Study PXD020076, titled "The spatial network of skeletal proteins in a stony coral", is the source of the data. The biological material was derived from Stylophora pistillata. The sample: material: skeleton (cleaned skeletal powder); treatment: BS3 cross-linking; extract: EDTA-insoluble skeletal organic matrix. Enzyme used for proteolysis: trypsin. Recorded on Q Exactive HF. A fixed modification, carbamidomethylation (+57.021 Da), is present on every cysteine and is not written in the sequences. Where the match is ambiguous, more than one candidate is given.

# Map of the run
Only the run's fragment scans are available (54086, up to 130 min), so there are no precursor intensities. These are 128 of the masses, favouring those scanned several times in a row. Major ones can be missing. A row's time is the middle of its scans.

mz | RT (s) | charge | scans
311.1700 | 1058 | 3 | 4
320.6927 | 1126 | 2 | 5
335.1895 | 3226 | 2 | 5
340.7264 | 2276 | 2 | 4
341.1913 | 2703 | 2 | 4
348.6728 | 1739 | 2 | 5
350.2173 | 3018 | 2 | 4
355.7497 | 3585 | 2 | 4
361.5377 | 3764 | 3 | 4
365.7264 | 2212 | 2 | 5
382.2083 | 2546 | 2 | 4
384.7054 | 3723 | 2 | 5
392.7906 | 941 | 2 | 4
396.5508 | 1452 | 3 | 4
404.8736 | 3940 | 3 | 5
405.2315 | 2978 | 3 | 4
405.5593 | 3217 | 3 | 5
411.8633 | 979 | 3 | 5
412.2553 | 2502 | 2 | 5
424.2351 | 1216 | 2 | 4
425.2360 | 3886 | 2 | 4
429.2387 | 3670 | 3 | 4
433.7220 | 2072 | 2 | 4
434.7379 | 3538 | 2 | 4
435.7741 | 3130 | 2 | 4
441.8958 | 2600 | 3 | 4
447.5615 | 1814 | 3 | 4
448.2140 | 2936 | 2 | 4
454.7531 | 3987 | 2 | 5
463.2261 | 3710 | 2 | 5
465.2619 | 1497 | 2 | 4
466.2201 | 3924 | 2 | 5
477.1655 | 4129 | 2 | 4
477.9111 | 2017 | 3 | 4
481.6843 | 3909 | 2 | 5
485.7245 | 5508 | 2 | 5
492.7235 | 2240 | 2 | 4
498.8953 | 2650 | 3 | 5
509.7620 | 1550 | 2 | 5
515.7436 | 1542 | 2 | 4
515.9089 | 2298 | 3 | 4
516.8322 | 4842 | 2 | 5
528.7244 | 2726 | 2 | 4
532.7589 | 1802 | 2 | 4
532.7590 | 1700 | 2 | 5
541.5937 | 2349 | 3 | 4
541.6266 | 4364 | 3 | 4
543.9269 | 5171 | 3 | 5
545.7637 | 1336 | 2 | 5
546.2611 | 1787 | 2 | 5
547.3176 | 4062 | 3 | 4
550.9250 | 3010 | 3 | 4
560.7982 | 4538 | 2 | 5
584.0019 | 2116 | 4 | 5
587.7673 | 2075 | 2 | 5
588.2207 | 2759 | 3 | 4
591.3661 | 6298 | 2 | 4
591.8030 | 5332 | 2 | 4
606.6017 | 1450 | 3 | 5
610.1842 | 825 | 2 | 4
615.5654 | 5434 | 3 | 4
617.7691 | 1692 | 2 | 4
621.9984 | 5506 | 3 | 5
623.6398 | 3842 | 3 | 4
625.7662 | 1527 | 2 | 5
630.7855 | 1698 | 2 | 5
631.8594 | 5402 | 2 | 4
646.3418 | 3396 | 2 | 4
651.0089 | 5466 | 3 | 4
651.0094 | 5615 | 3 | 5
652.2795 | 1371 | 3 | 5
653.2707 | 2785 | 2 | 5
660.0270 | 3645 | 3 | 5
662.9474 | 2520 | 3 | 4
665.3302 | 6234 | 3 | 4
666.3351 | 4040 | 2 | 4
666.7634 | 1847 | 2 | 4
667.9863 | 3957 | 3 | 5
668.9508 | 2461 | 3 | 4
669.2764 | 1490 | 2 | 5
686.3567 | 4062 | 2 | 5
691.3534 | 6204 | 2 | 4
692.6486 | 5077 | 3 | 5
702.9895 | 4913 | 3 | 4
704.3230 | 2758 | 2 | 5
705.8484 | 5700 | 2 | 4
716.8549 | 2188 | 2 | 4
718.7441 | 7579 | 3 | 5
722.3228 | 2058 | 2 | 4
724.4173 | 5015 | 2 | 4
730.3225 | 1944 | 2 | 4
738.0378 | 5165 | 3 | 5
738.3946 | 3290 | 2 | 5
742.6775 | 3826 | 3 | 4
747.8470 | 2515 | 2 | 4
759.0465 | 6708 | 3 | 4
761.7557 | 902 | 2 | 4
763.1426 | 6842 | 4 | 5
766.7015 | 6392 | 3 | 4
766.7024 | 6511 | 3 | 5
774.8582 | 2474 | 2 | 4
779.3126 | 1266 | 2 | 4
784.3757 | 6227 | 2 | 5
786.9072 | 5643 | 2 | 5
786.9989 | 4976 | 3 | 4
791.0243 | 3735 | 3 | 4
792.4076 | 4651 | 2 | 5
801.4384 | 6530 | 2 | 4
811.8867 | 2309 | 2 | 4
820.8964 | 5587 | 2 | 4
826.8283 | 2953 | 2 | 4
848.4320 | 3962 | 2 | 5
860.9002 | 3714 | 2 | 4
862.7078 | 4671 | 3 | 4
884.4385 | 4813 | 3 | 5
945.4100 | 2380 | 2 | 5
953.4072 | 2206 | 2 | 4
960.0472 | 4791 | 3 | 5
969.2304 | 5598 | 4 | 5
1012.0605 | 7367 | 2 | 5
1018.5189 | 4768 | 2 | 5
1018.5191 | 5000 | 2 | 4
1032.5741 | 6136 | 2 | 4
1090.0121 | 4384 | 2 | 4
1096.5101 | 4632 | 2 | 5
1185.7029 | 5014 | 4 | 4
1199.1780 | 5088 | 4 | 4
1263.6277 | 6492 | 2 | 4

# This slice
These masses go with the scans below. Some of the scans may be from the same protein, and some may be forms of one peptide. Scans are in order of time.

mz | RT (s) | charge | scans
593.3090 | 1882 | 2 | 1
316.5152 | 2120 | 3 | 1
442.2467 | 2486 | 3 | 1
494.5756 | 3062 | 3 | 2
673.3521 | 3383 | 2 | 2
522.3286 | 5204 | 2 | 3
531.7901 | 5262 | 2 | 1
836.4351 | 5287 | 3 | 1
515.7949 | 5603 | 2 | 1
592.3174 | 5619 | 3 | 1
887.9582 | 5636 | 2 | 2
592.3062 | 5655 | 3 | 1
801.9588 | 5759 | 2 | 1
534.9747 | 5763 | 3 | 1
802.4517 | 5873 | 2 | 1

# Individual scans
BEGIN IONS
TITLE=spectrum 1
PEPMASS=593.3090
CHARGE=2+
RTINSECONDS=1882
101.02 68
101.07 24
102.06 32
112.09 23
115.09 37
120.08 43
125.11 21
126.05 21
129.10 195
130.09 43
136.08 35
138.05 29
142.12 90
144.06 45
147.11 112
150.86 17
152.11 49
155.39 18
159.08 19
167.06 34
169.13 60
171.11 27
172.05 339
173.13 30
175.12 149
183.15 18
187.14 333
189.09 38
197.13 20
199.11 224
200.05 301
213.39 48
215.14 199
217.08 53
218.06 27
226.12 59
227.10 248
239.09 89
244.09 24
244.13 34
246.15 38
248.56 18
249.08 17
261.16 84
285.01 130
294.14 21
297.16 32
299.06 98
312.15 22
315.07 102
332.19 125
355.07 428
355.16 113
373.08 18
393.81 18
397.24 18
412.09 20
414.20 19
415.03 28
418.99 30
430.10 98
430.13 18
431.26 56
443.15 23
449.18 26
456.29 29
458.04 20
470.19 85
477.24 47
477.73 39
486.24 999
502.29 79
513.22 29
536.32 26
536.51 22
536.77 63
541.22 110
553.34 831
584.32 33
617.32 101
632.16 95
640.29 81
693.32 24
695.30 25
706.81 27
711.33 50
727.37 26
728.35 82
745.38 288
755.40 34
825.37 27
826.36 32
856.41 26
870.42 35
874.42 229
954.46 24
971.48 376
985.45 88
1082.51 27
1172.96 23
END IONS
Top candidate: LTPEQN(deam)AVANK
Match probability: 99%
Competing matches: none found
Source protein: C3/C5 convertase (C3, A0A2B4SDG2)
Identified fragments: y1 at 147.11; y2 at 261.16; y3 at 332.19; y4 at 431.26; y5 at 502.29; y6 at 617.32; y7 at 745.38; y8 at 874.42; y9 at 971.48; y9 2+ at 486.24; y10 2+ at 536.77; b2 at 215.14; y1-H2O at 129.10; y1-NH3 at 130.09; y2-NH3 at 244.13; y7-NH3 at 728.35; y8-H2O at 856.41; y9-NH3 at 954.46; y9-H2O 2+ at 477.24; y9-NH3 2+ at 477.73; b2-H2O at 197.13; a2 at 187.14; internal PEQ at 355.16; internal QN(deam)AV at 414.20; internal PEQN(deam) at 470.19; internal PEQN(deam)A at 541.22; internal PEQN(deam)AV at 640.29; immonium Q at 101.07; immonium E at 102.06

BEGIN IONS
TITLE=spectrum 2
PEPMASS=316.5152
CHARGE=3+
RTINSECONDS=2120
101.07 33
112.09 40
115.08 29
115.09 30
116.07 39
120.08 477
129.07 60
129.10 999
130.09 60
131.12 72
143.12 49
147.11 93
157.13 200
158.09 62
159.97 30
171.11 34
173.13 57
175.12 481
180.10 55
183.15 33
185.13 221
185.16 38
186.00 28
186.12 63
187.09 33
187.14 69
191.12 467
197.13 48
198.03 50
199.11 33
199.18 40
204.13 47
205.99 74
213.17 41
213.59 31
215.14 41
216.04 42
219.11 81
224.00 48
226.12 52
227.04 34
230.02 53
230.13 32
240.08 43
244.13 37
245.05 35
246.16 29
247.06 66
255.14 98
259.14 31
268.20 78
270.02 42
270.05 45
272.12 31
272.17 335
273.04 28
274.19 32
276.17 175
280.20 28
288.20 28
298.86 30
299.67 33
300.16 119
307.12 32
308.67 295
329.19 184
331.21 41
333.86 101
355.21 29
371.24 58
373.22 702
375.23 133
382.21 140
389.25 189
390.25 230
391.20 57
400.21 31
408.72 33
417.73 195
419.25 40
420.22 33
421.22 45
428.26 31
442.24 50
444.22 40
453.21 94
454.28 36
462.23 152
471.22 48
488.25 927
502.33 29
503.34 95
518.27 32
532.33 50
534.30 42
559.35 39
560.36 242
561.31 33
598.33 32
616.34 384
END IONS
Top candidate: IAFKN(deam)TPR
Match probability: 99%
Competing matches: none found
Source protein: C3/C5 convertase (C3, A0A2B4SDG2)
Identified fragments: y1 at 175.12; y2 at 272.17; y3 at 373.22; y4 at 488.25; y5 at 616.34; y5 2+ at 308.67; y6 2+ at 382.21; y7 2+ at 417.73; b2 at 185.13; y1-NH3 at 158.09; y2-NH3 at 255.14; y3-H2O at 355.21; y4-NH3 at 471.22; y5-H2O at 598.33; y5-H2O 2+ at 299.67; y5-NH3 2+ at 300.16; y7-H2O 2+ at 408.72; a2 at 157.13; internal TP-CO at 171.11; internal AF-CO at 191.12; internal TP at 199.11; internal AF at 219.11; internal KN(deam) at 244.13; internal FK at 276.17; internal FKN(deam) at 391.20; internal AFKN(deam) at 462.23; immonium R-NH3 at 112.09; immonium F at 120.08

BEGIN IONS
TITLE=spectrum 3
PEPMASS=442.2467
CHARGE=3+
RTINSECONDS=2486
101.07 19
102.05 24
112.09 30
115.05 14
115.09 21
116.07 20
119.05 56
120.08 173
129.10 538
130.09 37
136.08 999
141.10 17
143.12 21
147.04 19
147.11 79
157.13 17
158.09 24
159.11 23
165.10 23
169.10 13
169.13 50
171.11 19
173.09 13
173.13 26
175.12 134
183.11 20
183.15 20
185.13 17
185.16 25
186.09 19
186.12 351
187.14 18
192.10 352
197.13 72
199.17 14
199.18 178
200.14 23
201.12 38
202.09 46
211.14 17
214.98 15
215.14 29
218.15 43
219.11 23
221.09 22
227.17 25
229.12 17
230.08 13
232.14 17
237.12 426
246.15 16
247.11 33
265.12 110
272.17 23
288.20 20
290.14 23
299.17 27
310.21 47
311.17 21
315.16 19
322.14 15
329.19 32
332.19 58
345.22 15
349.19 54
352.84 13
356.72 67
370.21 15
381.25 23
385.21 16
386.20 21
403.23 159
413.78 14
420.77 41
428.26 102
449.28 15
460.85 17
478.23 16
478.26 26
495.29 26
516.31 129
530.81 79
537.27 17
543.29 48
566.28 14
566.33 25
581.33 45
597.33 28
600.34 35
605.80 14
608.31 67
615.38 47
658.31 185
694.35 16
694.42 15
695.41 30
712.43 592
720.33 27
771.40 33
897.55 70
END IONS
Top candidate: YTYGKPVLANAK
Match probability: 99%
Competing matches: none found
Source protein: C3/C5 convertase (C3, A0A2B4SDG2)
Identified fragments: y1 at 147.11; y2 at 218.15; y3 at 332.19; y4 at 403.23; y5 at 516.31; y6 at 615.38; y7 at 712.43; y7 2+ at 356.72; y8 2+ at 420.77; y9 at 897.55; y9 2+ at 449.28; y10 2+ at 530.81; y11 2+ at 581.33; b2 at 265.12; y1-H2O at 129.10; y1-NH3 at 130.09; y2-H2O at 200.14; y2-NH3 at 201.12; y3-NH3 at 315.16; y4-H2O at 385.21; y4-NH3 at 386.20; y7-NH3 at 695.41; b2-H2O at 247.11; a2 at 237.12; internal LA-CO at 157.13; internal AN-CO at 158.09; internal PV-CO at 169.13; internal LA at 185.13; internal AN at 186.09; internal GK at 186.12; internal PV at 197.13; internal YG at 221.09; internal LAN at 299.17; internal PVL at 310.21; internal TYG at 322.14; internal YGK at 349.19; internal LANA at 370.21; internal PVLA at 381.25; internal PVLAN at 495.29; internal PVLANA at 566.33; immonium Y at 136.08

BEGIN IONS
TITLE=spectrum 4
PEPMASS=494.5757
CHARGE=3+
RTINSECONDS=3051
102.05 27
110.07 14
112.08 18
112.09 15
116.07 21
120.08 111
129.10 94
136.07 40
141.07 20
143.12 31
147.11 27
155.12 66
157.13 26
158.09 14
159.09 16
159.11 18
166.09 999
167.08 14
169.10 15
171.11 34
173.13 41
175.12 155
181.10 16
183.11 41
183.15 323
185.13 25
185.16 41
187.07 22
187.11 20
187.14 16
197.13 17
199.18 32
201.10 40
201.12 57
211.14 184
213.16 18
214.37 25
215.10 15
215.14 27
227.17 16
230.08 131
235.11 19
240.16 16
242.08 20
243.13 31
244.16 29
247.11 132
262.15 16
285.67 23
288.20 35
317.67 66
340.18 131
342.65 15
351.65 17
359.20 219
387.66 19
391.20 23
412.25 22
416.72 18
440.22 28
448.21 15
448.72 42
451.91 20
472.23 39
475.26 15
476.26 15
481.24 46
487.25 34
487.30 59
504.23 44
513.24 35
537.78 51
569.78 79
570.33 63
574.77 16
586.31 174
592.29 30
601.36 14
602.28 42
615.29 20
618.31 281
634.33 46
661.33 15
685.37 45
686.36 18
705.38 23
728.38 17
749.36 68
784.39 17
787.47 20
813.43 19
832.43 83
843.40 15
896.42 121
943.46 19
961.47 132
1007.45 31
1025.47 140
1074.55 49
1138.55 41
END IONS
Top candidate: VM(ox)PLEFDM(ox)KPSR
Match probability: 99%
Competing matches: none found
Source protein: C3/C5 convertase (C3, A0A2B4SDG2)
Identified fragments: y1 at 175.12; y2 at 262.15; y3 at 359.20; y4 at 487.30; y5 at 634.33; y5 2+ at 317.67; y6 at 749.36; y7 at 896.42; y7 2+ at 448.72; y8 at 1025.47; y8 2+ at 513.24; y9 at 1138.55; y9 2+ at 569.78; y10 2+ at 618.31; b2 at 247.11; y1-NH3 at 158.09; y5-CH4SO at 570.33; y5-CH4SO 2+ at 285.67; y7-CH4SO at 832.43; y7-CH4SO 2+ at 416.72; y8-CH4SO at 961.47; y8-H2O at 1007.45; y8-CH4SO 2+ at 481.24; y8-H2O 2+ at 504.23; y9-CH4SO at 1074.55; y9-CH4SO 2+ at 537.78; y10-CH4SO 2+ at 586.31; b2-CH4SO at 183.11; b7-CH4SO at 784.39; internal PLE at 340.18; internal PLEF at 487.25; internal PLEFD at 602.28; immonium E at 102.05; immonium R-NH3 at 112.09; immonium F at 120.08

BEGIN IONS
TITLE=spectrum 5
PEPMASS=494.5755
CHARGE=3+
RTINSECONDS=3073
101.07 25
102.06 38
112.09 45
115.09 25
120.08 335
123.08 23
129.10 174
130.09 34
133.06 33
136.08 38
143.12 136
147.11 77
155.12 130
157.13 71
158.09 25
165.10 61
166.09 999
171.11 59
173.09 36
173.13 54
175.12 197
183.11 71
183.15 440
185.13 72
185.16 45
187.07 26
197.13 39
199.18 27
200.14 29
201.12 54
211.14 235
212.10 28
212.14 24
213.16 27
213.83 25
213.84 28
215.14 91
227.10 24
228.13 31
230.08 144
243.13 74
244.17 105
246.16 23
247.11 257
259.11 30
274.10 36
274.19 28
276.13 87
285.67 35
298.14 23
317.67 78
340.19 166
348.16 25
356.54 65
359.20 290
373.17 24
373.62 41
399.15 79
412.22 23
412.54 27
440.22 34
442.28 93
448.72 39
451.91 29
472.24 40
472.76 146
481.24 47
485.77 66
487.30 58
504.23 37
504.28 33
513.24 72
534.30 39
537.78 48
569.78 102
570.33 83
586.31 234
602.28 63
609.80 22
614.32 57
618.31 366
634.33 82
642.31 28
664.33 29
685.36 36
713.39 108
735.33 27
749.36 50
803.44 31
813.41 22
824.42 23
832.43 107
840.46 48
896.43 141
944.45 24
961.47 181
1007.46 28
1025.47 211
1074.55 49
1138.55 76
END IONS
Same precursor as scan 4 and at about the same time. Shared peaks include that scan's y6, y7, y7 2+, y8, y8 2+, y9, y9 2+ and y10 2+.
Top candidate: VM(ox)PLEFDM(ox)KPSR
Match probability: 99%
Competing matches: none found
Source protein: C3/C5 convertase (C3, A0A2B4SDG2)
Identified fragments: y1 at 175.12; y3 at 359.20; y4 at 487.30; y5 at 634.33; y5 2+ at 317.67; y6 at 749.36; y7 at 896.43; y7 2+ at 448.72; y8 at 1025.47; y8 2+ at 513.24; y9 at 1138.55; y9 2+ at 569.78; y10 2+ at 618.31; y10 3+ at 412.54; b2 at 247.11; y1-NH3 at 158.09; y5-CH4SO at 570.33; y5-CH4SO 2+ at 285.67; y6-CH4SO at 685.36; y7-CH4SO at 832.43; y8-CH4SO at 961.47; y8-H2O at 1007.46; y8-CH4SO 2+ at 481.24; y8-H2O 2+ at 504.23; y9-CH4SO at 1074.55; y9-CH4SO 2+ at 537.78; y10-CH4SO 2+ at 586.31; b2-CH4SO at 183.11; b10-NH3 2+ at 602.28; internal PLE at 340.19; immonium E at 102.06; immonium R-NH3 at 112.09; immonium F at 120.08

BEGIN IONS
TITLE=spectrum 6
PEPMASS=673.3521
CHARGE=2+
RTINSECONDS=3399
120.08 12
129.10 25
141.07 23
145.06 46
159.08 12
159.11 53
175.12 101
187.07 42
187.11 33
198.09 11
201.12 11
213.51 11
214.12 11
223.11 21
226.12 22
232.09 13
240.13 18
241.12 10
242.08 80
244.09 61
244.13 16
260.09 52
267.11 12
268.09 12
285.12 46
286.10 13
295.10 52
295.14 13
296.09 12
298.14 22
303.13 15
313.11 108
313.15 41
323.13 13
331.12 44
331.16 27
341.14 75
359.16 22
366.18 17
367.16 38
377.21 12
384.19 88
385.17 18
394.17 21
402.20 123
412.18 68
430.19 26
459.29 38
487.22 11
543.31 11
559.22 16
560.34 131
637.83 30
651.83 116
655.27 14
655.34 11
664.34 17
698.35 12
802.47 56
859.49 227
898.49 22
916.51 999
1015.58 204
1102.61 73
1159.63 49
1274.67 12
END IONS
Top candidate: EGSGVGLLEVETR
Match probability: 70%
Competing matches: EGGSVGLLEVETR [15%]
Source protein: a variant or close relative of C3/C5 convertase (C3, A0A2B4SDG2), if the peptide is right
Identified fragments for the leading candidate: y1 at 175.12; y7 at 859.49; y8 at 916.51; y9 at 1015.58; y11 at 1159.63; b2 at 187.07; b4 at 331.12; b5 at 430.19; b6 at 487.22; y8-H2O at 898.49; b4-H2O at 313.11; b5-H2O at 412.18; a2 at 159.08; a4 at 303.13; a5 at 402.20; precursor-H2O 2+ at 664.34; internal GS at 145.06; internal GVG at 214.12; internal SGV-H2O at 226.12; internal SGV at 244.13

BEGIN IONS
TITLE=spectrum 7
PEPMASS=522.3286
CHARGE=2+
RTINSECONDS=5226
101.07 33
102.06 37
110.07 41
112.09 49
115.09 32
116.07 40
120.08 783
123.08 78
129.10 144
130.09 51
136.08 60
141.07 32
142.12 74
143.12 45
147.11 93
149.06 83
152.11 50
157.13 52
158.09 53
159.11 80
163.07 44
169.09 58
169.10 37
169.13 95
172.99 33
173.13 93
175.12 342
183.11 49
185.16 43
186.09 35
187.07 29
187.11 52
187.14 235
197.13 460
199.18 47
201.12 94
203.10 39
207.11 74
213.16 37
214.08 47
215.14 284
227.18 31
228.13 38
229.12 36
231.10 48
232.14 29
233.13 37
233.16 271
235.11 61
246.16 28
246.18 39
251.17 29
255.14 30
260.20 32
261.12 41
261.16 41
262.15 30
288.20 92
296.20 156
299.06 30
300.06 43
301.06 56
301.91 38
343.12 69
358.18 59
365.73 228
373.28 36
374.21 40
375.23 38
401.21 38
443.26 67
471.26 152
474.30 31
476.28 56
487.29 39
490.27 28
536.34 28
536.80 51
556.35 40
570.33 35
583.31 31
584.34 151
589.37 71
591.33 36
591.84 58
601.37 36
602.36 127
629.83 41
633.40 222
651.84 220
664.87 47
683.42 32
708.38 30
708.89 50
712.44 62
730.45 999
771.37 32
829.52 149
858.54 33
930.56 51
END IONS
Top candidate: LTVPPYILK
Match probability: 99%
Competing matches: none found
Source protein: C3/C5 convertase (C3, A0A2B4SDG2)
Identified fragments: y1 at 147.11; y2 at 260.20; y3 at 373.28; y4 at 536.34; y5 at 633.40; y6 at 730.45; y6 2+ at 365.73; y7 at 829.52; y8 at 930.56; b2 at 215.14; y1-H2O at 129.10; y1-NH3 at 130.09; b2-H2O at 197.13; b3-H2O at 296.20; a2 at 187.14; internal PPY at 358.18; internal PYI at 374.21; internal PPYI at 471.26; internal PYIL at 487.29; internal PPYIL at 584.34; immonium Y at 136.08

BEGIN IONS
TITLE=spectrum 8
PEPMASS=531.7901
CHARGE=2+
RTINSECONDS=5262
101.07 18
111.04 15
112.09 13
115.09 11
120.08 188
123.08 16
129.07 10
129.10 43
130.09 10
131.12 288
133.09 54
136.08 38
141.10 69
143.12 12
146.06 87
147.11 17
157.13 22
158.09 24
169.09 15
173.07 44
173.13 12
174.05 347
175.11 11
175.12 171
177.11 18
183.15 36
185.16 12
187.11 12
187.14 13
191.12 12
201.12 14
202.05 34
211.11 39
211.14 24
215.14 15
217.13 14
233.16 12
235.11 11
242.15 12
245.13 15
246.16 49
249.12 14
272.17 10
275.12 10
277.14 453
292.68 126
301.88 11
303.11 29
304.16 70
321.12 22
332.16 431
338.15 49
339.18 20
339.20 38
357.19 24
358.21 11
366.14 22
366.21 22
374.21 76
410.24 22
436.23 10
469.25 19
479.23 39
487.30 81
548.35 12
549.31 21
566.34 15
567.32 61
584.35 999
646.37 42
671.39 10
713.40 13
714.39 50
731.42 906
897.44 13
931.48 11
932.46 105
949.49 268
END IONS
Top candidate: IW(diox)FPLQAR
Match probability: 90%
Competing matches: none found
Source protein: C3/C5 convertase (C3, A0A2B4SDG2)
Identified fragments: y1 at 175.12; y2 at 246.16; y3 at 374.21; y4 at 487.30; y5 at 584.35; y5 2+ at 292.68; y6 at 731.42; y6 2+ at 366.21; y7 at 949.49; b2 at 332.16; b3 at 479.23; y1-NH3 at 158.09; y3-NH3 at 357.19; y5-NH3 at 567.32; y6-NH3 at 714.39; y7-NH3 at 932.46; a2 at 304.16; internal PL-CO at 183.15; internal PL at 211.14; internal FP-CO at 217.13; internal LQ at 242.15; internal FP at 245.13; internal W(diox)F-CO at 338.15; internal PLQ at 339.20; internal FPL at 358.21; internal W(diox)F at 366.14; internal PLQA at 410.24; immonium Q at 101.07; immonium R-NH3 at 112.09; immonium F at 120.08

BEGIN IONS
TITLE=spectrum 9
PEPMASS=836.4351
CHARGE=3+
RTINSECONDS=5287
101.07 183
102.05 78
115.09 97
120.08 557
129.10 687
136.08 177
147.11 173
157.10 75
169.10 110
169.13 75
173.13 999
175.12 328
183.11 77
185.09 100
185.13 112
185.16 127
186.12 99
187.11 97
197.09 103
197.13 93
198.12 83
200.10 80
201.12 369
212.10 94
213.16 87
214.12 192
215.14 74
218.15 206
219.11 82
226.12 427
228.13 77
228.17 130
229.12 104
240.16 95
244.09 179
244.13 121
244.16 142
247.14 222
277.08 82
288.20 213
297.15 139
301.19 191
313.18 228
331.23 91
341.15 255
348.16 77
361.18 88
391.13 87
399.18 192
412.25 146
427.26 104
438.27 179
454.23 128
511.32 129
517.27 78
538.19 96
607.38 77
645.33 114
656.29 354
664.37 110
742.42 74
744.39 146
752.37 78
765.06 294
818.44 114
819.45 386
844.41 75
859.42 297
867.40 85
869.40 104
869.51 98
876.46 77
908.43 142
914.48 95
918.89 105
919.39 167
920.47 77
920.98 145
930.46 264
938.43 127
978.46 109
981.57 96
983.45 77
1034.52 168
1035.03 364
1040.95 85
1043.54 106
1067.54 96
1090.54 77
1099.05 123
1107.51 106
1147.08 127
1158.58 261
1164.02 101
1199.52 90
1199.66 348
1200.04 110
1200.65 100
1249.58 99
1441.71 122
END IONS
Top candidate: VNPQDLSDPNSVDKQYVYLIAK isolated at M+1
Match probability: 90%
Competing matches: none found
Source protein: C3/C5 convertase (C3, A0A2B4SDG2)
Identified fragments: y1 at 147.11; y2 at 218.15; y3 at 331.23; y5 at 607.38; y7 at 869.51; y14 2+ at 819.45; y16 2+ at 920.47; y18 2+ at 1034.52; y20 2+ at 1147.08; y20 3+ at 765.06; b2 at 214.12; b8 at 869.40; y1-H2O at 129.10; y2-NH3 at 201.12; b2-NH3 at 197.09; b12-NH3 at 1249.58; a2 at 186.12; immonium Q at 101.07; immonium Y at 136.08; y16 2+ iso1 at 920.98; y18 2+ iso1 at 1035.03

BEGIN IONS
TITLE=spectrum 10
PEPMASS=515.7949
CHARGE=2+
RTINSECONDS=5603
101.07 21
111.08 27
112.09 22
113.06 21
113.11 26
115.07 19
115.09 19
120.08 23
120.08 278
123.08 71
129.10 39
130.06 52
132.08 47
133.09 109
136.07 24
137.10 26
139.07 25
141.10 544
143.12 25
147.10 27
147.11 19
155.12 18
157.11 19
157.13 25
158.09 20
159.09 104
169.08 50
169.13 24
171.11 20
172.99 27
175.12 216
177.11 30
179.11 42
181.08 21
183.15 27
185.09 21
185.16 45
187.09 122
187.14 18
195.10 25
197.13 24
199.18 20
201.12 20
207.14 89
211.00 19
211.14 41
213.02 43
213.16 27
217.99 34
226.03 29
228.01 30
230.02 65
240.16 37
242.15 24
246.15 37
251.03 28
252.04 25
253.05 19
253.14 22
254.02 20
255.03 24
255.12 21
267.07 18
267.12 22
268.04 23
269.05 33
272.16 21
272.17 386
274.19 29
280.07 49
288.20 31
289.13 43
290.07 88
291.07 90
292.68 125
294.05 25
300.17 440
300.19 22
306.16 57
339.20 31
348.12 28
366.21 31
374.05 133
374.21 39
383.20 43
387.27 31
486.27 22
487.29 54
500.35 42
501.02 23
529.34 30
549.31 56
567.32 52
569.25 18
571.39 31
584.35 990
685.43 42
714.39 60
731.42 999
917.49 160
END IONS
Relative to scan 8, the neutral mass is about 31.99 Da lighter. Recurring here: scan 8's y1, y2, y3, y4, y5, y5 2+, y6 and y6 2+. Shifted by that mass: that scan's b2 to 300.17, y7 to 917.49.
Top candidate: IWFPLQAR
Match probability: 99%
Competing matches: none found
Source protein: C3/C5 convertase (C3, A0A2B4SDG2)
Identified fragments: y1 at 175.12; y2 at 246.15; y3 at 374.21; y4 at 487.29; y5 at 584.35; y5 2+ at 292.68; y6 at 731.42; y6 2+ at 366.21; y7 at 917.49; b2 at 300.17; y1-H2O at 157.11; y1-NH3 at 158.09; y5-NH3 at 567.32; y6-NH3 at 714.39; a2 at 272.17; internal PL-CO at 183.15; internal PL at 211.14; internal LQ at 242.15; internal PLQ at 339.20; internal FPLQ at 486.27; immonium Q at 101.07; immonium R-NH3 at 112.09; immonium F at 120.08; immonium W at 159.09

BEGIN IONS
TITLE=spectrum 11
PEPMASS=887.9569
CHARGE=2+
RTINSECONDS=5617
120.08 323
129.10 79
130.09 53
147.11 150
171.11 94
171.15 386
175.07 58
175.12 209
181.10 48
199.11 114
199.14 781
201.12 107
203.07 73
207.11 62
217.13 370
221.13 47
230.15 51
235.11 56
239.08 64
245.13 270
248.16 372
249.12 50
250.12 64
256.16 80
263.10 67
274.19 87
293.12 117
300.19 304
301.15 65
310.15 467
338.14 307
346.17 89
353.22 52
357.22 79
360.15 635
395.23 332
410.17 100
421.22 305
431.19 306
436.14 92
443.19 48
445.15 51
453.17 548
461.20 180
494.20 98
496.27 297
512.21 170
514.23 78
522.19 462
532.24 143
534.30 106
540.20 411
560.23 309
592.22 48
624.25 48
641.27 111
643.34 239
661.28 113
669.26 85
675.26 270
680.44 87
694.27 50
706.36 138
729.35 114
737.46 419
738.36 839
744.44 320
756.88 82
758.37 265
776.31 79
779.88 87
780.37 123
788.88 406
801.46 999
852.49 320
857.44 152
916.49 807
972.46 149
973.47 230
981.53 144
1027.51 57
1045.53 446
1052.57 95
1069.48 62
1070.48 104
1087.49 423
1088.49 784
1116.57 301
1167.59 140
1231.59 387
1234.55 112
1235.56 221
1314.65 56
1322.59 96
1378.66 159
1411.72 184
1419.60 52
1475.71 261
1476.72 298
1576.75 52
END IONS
Top candidate: VVTPFDAEN(deam)GPLIM(ox)VR
Match probability: 99%
Competing matches: none found
Source protein: C3/C5 convertase (C3, A0A2B4SDG2)
Identified fragments: y1 at 175.12; y2 at 274.19; y3 at 421.22; y4 at 534.30; y6 at 744.44; y7 at 801.46; y8 at 916.49; y9 at 1045.53; y10 at 1116.57; y11 at 1231.59; y12 at 1378.66; y13 at 1475.71; y13 2+ at 738.36; y14 at 1576.75; y14 2+ at 788.88; b2 at 199.14; b3 at 300.19; y3-CH4SO at 357.22; y6-CH4SO at 680.44; y7-CH4SO at 737.46; y8-CH4SO at 852.49; y9-CH4SO at 981.53; y9-H2O at 1027.51; y10-CH4SO at 1052.57; y11-CH4SO at 1167.59; y12-CH4SO at 1314.65; y13-CH4SO at 1411.72; y13-CH4SO 2+ at 706.36; y13-H2O 2+ at 729.35; y14-CH4SO 2+ at 756.88; y14-H2O 2+ at 779.88; y14-NH3 2+ at 780.37; a2 at 171.15; internal TPF at 346.17; internal PFD at 360.15; internal PFDA at 431.19; internal TPFD at 461.20; internal PFDAE at 560.23; internal PFDAEN(deam) at 675.26; immonium F at 120.08; y13 iso1 at 1476.72

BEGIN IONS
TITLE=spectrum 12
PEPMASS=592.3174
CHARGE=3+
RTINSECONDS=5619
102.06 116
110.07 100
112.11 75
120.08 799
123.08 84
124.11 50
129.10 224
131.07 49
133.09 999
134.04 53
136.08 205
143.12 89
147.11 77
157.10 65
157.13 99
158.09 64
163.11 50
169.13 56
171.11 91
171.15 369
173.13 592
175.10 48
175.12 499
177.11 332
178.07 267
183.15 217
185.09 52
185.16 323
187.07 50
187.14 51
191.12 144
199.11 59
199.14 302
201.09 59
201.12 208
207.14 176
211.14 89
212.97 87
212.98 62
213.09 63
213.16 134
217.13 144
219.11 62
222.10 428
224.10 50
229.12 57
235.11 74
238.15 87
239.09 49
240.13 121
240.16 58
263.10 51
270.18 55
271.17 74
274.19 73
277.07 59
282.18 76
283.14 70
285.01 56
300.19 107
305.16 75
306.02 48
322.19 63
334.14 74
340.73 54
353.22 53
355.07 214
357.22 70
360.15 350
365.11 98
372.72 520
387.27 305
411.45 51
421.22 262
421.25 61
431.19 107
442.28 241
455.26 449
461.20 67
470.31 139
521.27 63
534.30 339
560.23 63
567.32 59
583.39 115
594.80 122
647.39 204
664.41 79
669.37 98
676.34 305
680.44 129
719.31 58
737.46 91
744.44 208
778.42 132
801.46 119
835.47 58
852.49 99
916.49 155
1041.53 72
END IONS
Same neutral mass as scan 11, in a different charge state and at about the same time. Recurring here: scan 11's b3, y1, y2, y3, y4, y6, y7 and y8.
Top candidate: VVTPFDAEN(deam)GPLIM(ox)VR
Match probability: 70%
Competing matches: VVTPFDAENGPLIM(ox)VR isolated at M+1 [20%]
Source protein: C3/C5 convertase (C3, A0A2B4SDG2)
Identified fragments for the leading candidate: y1 at 175.12; y2 at 274.19; y3 at 421.22; y4 at 534.30; y5 at 647.39; y6 at 744.44; y6 2+ at 372.72; y7 at 801.46; y8 at 916.49; b2 at 199.14; b3 at 300.19; y1-NH3 at 158.09; y3-CH4SO at 357.22; y4-CH4SO at 470.31; y5-CH4SO at 583.39; y6-CH4SO at 680.44; y6-CH4SO 2+ at 340.73; y7-CH4SO at 737.46; y8-CH4SO at 852.49; b3-H2O at 282.18; a2 at 171.15; internal FDA at 334.14; internal PFD at 360.15; internal PFDA at 431.19; internal TPFD at 461.20; internal PFDAE at 560.23; immonium E at 102.06; immonium F at 120.08

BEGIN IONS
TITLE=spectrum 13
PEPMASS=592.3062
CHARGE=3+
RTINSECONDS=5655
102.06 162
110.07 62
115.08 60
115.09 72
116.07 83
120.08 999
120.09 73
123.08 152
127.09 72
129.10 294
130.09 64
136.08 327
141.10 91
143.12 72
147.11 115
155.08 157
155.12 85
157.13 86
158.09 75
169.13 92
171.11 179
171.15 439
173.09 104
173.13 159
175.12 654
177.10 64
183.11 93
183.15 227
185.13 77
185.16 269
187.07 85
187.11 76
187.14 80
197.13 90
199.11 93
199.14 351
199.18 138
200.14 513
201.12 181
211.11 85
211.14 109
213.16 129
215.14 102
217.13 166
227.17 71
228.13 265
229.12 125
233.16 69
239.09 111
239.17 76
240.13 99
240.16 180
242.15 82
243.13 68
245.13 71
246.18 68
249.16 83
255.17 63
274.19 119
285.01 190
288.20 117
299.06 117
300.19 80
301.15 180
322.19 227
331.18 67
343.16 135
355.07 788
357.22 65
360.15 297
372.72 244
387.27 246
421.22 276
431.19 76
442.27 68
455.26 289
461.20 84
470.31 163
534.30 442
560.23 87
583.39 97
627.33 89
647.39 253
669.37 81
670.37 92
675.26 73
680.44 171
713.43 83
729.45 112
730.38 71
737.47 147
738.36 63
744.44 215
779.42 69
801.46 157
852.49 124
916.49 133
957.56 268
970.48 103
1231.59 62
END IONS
Same neutral mass as scan 11, at another charge. The peaks in common include that scan's y2, y3, y4, y6, y7, y8, y11 and y13 2+.
Top candidate: VVTPFDAEN(deam)GPLIM(ox)VR
Match probability: 99%
Competing matches: none found
Source protein: C3/C5 convertase (C3, A0A2B4SDG2)
Identified fragments: y1 at 175.12; y2 at 274.19; y3 at 421.22; y4 at 534.30; y5 at 647.39; y6 at 744.44; y6 2+ at 372.72; y7 at 801.46; y8 at 916.49; y11 at 1231.59; y13 2+ at 738.36; b2 at 199.14; b3 at 300.19; b7 at 730.38; y1-NH3 at 158.09; y3-CH4SO at 357.22; y4-CH4SO at 470.31; y5-CH4SO at 583.39; y6-CH4SO at 680.44; y7-CH4SO at 737.47; y8-CH4SO at 852.49; a2 at 171.15; internal PFD at 360.15; internal PFDA at 431.19; internal TPFD at 461.20; internal PFDAE at 560.23; internal PFDAEN(deam) at 675.26; immonium E at 102.06; immonium F at 120.08

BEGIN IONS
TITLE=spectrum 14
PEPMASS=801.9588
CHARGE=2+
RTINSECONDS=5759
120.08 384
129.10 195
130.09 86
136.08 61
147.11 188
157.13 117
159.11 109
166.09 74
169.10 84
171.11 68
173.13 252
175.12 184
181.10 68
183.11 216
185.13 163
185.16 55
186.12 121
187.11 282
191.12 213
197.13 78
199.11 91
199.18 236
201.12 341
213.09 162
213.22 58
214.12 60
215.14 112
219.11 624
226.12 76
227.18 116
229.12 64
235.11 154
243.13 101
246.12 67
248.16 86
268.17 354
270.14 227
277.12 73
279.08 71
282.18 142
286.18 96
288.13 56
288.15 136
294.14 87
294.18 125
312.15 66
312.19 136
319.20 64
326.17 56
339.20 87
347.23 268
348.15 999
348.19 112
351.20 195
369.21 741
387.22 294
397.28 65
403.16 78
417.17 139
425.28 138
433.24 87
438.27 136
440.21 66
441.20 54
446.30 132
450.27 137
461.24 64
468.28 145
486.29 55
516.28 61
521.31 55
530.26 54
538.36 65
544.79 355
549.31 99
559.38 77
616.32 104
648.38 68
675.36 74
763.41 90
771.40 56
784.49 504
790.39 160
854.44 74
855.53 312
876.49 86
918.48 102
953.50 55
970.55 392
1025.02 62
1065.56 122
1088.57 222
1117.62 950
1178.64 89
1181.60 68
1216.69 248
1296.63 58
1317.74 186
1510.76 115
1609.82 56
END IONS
Top candidate: VSVTVFDAPQLVTVK
Match probability: 99%
Competing matches: none found
Source protein: C3/C5 convertase (C3, A0A2B4SDG2)
Identified fragments: y1 at 147.11; y3 at 347.23; y4 at 446.30; y5 at 559.38; y7 at 784.49; y8 at 855.53; y9 at 970.55; y10 at 1117.62; y11 at 1216.69; y12 at 1317.74; b2 at 187.11; b3 at 286.18; b4 at 387.22; b5 at 486.29; y1-H2O at 129.10; y1-NH3 at 130.09; b2-H2O at 169.10; b3-H2O at 268.17; b4-H2O at 369.21; b5-H2O at 468.28; a2 at 159.11; internal SVT-H2O at 270.14; internal SVT at 288.15; internal PQL at 339.20; internal TVF at 348.19; internal PQLV at 438.27; immonium F at 120.08

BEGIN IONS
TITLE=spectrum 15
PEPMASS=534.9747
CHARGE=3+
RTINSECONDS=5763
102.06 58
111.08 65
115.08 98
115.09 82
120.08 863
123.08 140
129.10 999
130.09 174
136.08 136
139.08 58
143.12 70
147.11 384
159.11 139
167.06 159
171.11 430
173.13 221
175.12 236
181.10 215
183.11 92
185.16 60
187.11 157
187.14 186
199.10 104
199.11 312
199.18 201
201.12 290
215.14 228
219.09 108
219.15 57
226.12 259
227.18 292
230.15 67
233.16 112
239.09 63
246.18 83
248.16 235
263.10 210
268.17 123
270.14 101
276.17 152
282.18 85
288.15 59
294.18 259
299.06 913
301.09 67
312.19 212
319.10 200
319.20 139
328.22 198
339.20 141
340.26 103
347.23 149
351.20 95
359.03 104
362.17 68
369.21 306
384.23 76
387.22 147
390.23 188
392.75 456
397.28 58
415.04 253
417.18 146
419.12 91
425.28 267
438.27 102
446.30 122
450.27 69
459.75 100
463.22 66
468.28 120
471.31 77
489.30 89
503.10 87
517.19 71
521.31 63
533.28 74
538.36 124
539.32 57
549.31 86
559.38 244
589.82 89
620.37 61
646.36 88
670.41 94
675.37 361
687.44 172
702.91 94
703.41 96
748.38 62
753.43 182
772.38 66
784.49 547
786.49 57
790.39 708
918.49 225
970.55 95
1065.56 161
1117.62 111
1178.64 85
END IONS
The same neutral mass as scan 14, in a different charge state and at about the same time. The peaks in common include that scan's b4, y1, y3, y4, y5, y7, y9 and y10.
Top candidate: VSVTVFDAPQLVTVK
Match probability: 99%
Competing matches: none found
Source protein: C3/C5 convertase (C3, A0A2B4SDG2)
Identified fragments: y1 at 147.11; y2 at 246.18; y3 at 347.23; y4 at 446.30; y5 at 559.38; y6 at 687.44; y7 at 784.49; y7 2+ at 392.75; y9 at 970.55; y10 at 1117.62; b2 at 187.11; b4 at 387.22; b7 at 748.38; y1-H2O at 129.10; y1-NH3 at 130.09; y4-NH3 2+ at 215.14; y6-NH3 at 670.41; y7-NH3 2+ at 384.23; b3-H2O at 268.17; b4-H2O at 369.21; b5-H2O at 468.28; a2 at 159.11; internal SVT-H2O at 270.14; internal SVT at 288.15; internal PQL at 339.20; internal VFD at 362.17; internal PQLV at 438.27; internal TVFD at 463.22; internal PQLVT at 539.32; immonium F at 120.08

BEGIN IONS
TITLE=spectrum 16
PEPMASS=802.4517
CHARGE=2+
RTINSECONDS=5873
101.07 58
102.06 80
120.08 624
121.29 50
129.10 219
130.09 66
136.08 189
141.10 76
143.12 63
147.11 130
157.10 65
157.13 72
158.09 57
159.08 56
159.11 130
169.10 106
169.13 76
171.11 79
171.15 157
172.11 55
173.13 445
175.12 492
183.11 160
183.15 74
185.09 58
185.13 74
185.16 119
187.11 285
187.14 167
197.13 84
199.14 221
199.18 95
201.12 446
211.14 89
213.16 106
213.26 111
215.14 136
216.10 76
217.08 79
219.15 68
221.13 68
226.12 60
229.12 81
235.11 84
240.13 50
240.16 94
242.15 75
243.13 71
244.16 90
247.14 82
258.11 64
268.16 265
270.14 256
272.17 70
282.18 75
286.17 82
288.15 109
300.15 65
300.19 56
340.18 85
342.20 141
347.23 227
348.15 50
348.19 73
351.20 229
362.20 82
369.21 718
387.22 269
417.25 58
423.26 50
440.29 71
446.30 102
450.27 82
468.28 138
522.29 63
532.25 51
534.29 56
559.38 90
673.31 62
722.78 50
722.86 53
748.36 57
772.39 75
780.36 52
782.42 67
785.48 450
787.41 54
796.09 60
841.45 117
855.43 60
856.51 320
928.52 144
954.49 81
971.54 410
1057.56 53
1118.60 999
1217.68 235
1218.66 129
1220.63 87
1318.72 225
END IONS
Relative to scan 14, this peptide measures about 0.99 Da heavier. Shared peaks include scan 14's b2, b3, b4, y1, y3, y4 and y5. Shifted by that mass: scan 14's y7 to 785.48, y8 to 856.51, y9 to 971.54, y10 to 1118.60, y11 to 1217.68.
Top candidate: VSVTVFDAPQ(deam)LVTVK
Match probability: 98%
Competing matches: none found
Source protein: C3/C5 convertase (C3, A0A2B4SDG2)
Identified fragments: y1 at 147.11; y3 at 347.23; y4 at 446.30; y5 at 559.38; y7 at 785.48; y8 at 856.51; y9 at 971.54; y10 at 1118.60; y11 at 1217.68; y12 at 1318.72; b2 at 187.11; b3 at 286.17; b4 at 387.22; y1-H2O at 129.10; y1-NH3 at 130.09; b2-H2O at 169.10; b3-H2O at 268.16; b4-H2O at 369.21; b5-H2O at 468.28; a2 at 159.11; internal VT-CO at 173.13; internal VT-H2O at 183.11; internal LV-CO at 185.16; internal VT at 201.12; internal LV at 213.16; internal Q(deam)L-CO at 215.14; internal VF-CO at 219.15; internal Q(deam)L at 243.13; internal VF at 247.14; internal SVT-H2O at 270.14; internal VTV-H2O at 282.18; internal SVT at 288.15; internal VTV at 300.19; internal PQ(deam)L at 340.18; internal Q(deam)LV at 342.20; internal TVF at 348.19; immonium F at 120.08

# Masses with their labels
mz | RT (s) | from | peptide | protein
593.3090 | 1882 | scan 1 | LTPEQN(deam)AVANK | C3/C5 convertase (A0A2B4SDG2)
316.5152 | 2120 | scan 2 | IAFKN(deam)TPR | C3/C5 convertase (A0A2B4SDG2)
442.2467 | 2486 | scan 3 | YTYGKPVLANAK | C3/C5 convertase (A0A2B4SDG2)
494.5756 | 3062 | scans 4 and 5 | VM(ox)PLEFDM(ox)KPSR | C3/C5 convertase (A0A2B4SDG2)
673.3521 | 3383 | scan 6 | EGSGVGLLEVETR (uncertain) | a variant or close relative of C3/C5 convertase (A0A2B4SDG2), if the peptide is right
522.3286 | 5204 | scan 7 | LTVPPYILK | C3/C5 convertase (A0A2B4SDG2)
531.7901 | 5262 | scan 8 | IW(diox)FPLQAR | C3/C5 convertase (A0A2B4SDG2)
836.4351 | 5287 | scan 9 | VNPQDLSDPNSVDKQYVYLIAK isolated at M+1 | C3/C5 convertase (A0A2B4SDG2)
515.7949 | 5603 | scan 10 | IWFPLQAR | C3/C5 convertase (A0A2B4SDG2)
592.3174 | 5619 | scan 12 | VVTPFDAEN(deam)GPLIM(ox)VR (uncertain) | C3/C5 convertase (A0A2B4SDG2)
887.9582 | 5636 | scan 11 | VVTPFDAEN(deam)GPLIM(ox)VR | C3/C5 convertase (A0A2B4SDG2)
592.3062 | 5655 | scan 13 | VVTPFDAEN(deam)GPLIM(ox)VR | C3/C5 convertase (A0A2B4SDG2)
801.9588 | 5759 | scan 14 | VSVTVFDAPQLVTVK | C3/C5 convertase (A0A2B4SDG2)
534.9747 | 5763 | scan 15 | VSVTVFDAPQLVTVK | C3/C5 convertase (A0A2B4SDG2)
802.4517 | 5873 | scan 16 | VSVTVFDAPQ(deam)LVTVK | C3/C5 convertase (A0A2B4SDG2)

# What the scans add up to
- Scans 1, 2, 3, 4, 5, 7, 8, 9, 10, 11, 12, 13, 14, 15 and 16: 9 peptides of C3/C5 convertase (C3, A0A2B4SDG2). These scans cover residues 913-927, 959-980, 1022-1033, 1102-1110, 1123-1134, 1178-1185, 1217-1224 and 1309-1335 of its 2548 residues. Scan 6 may belong here too.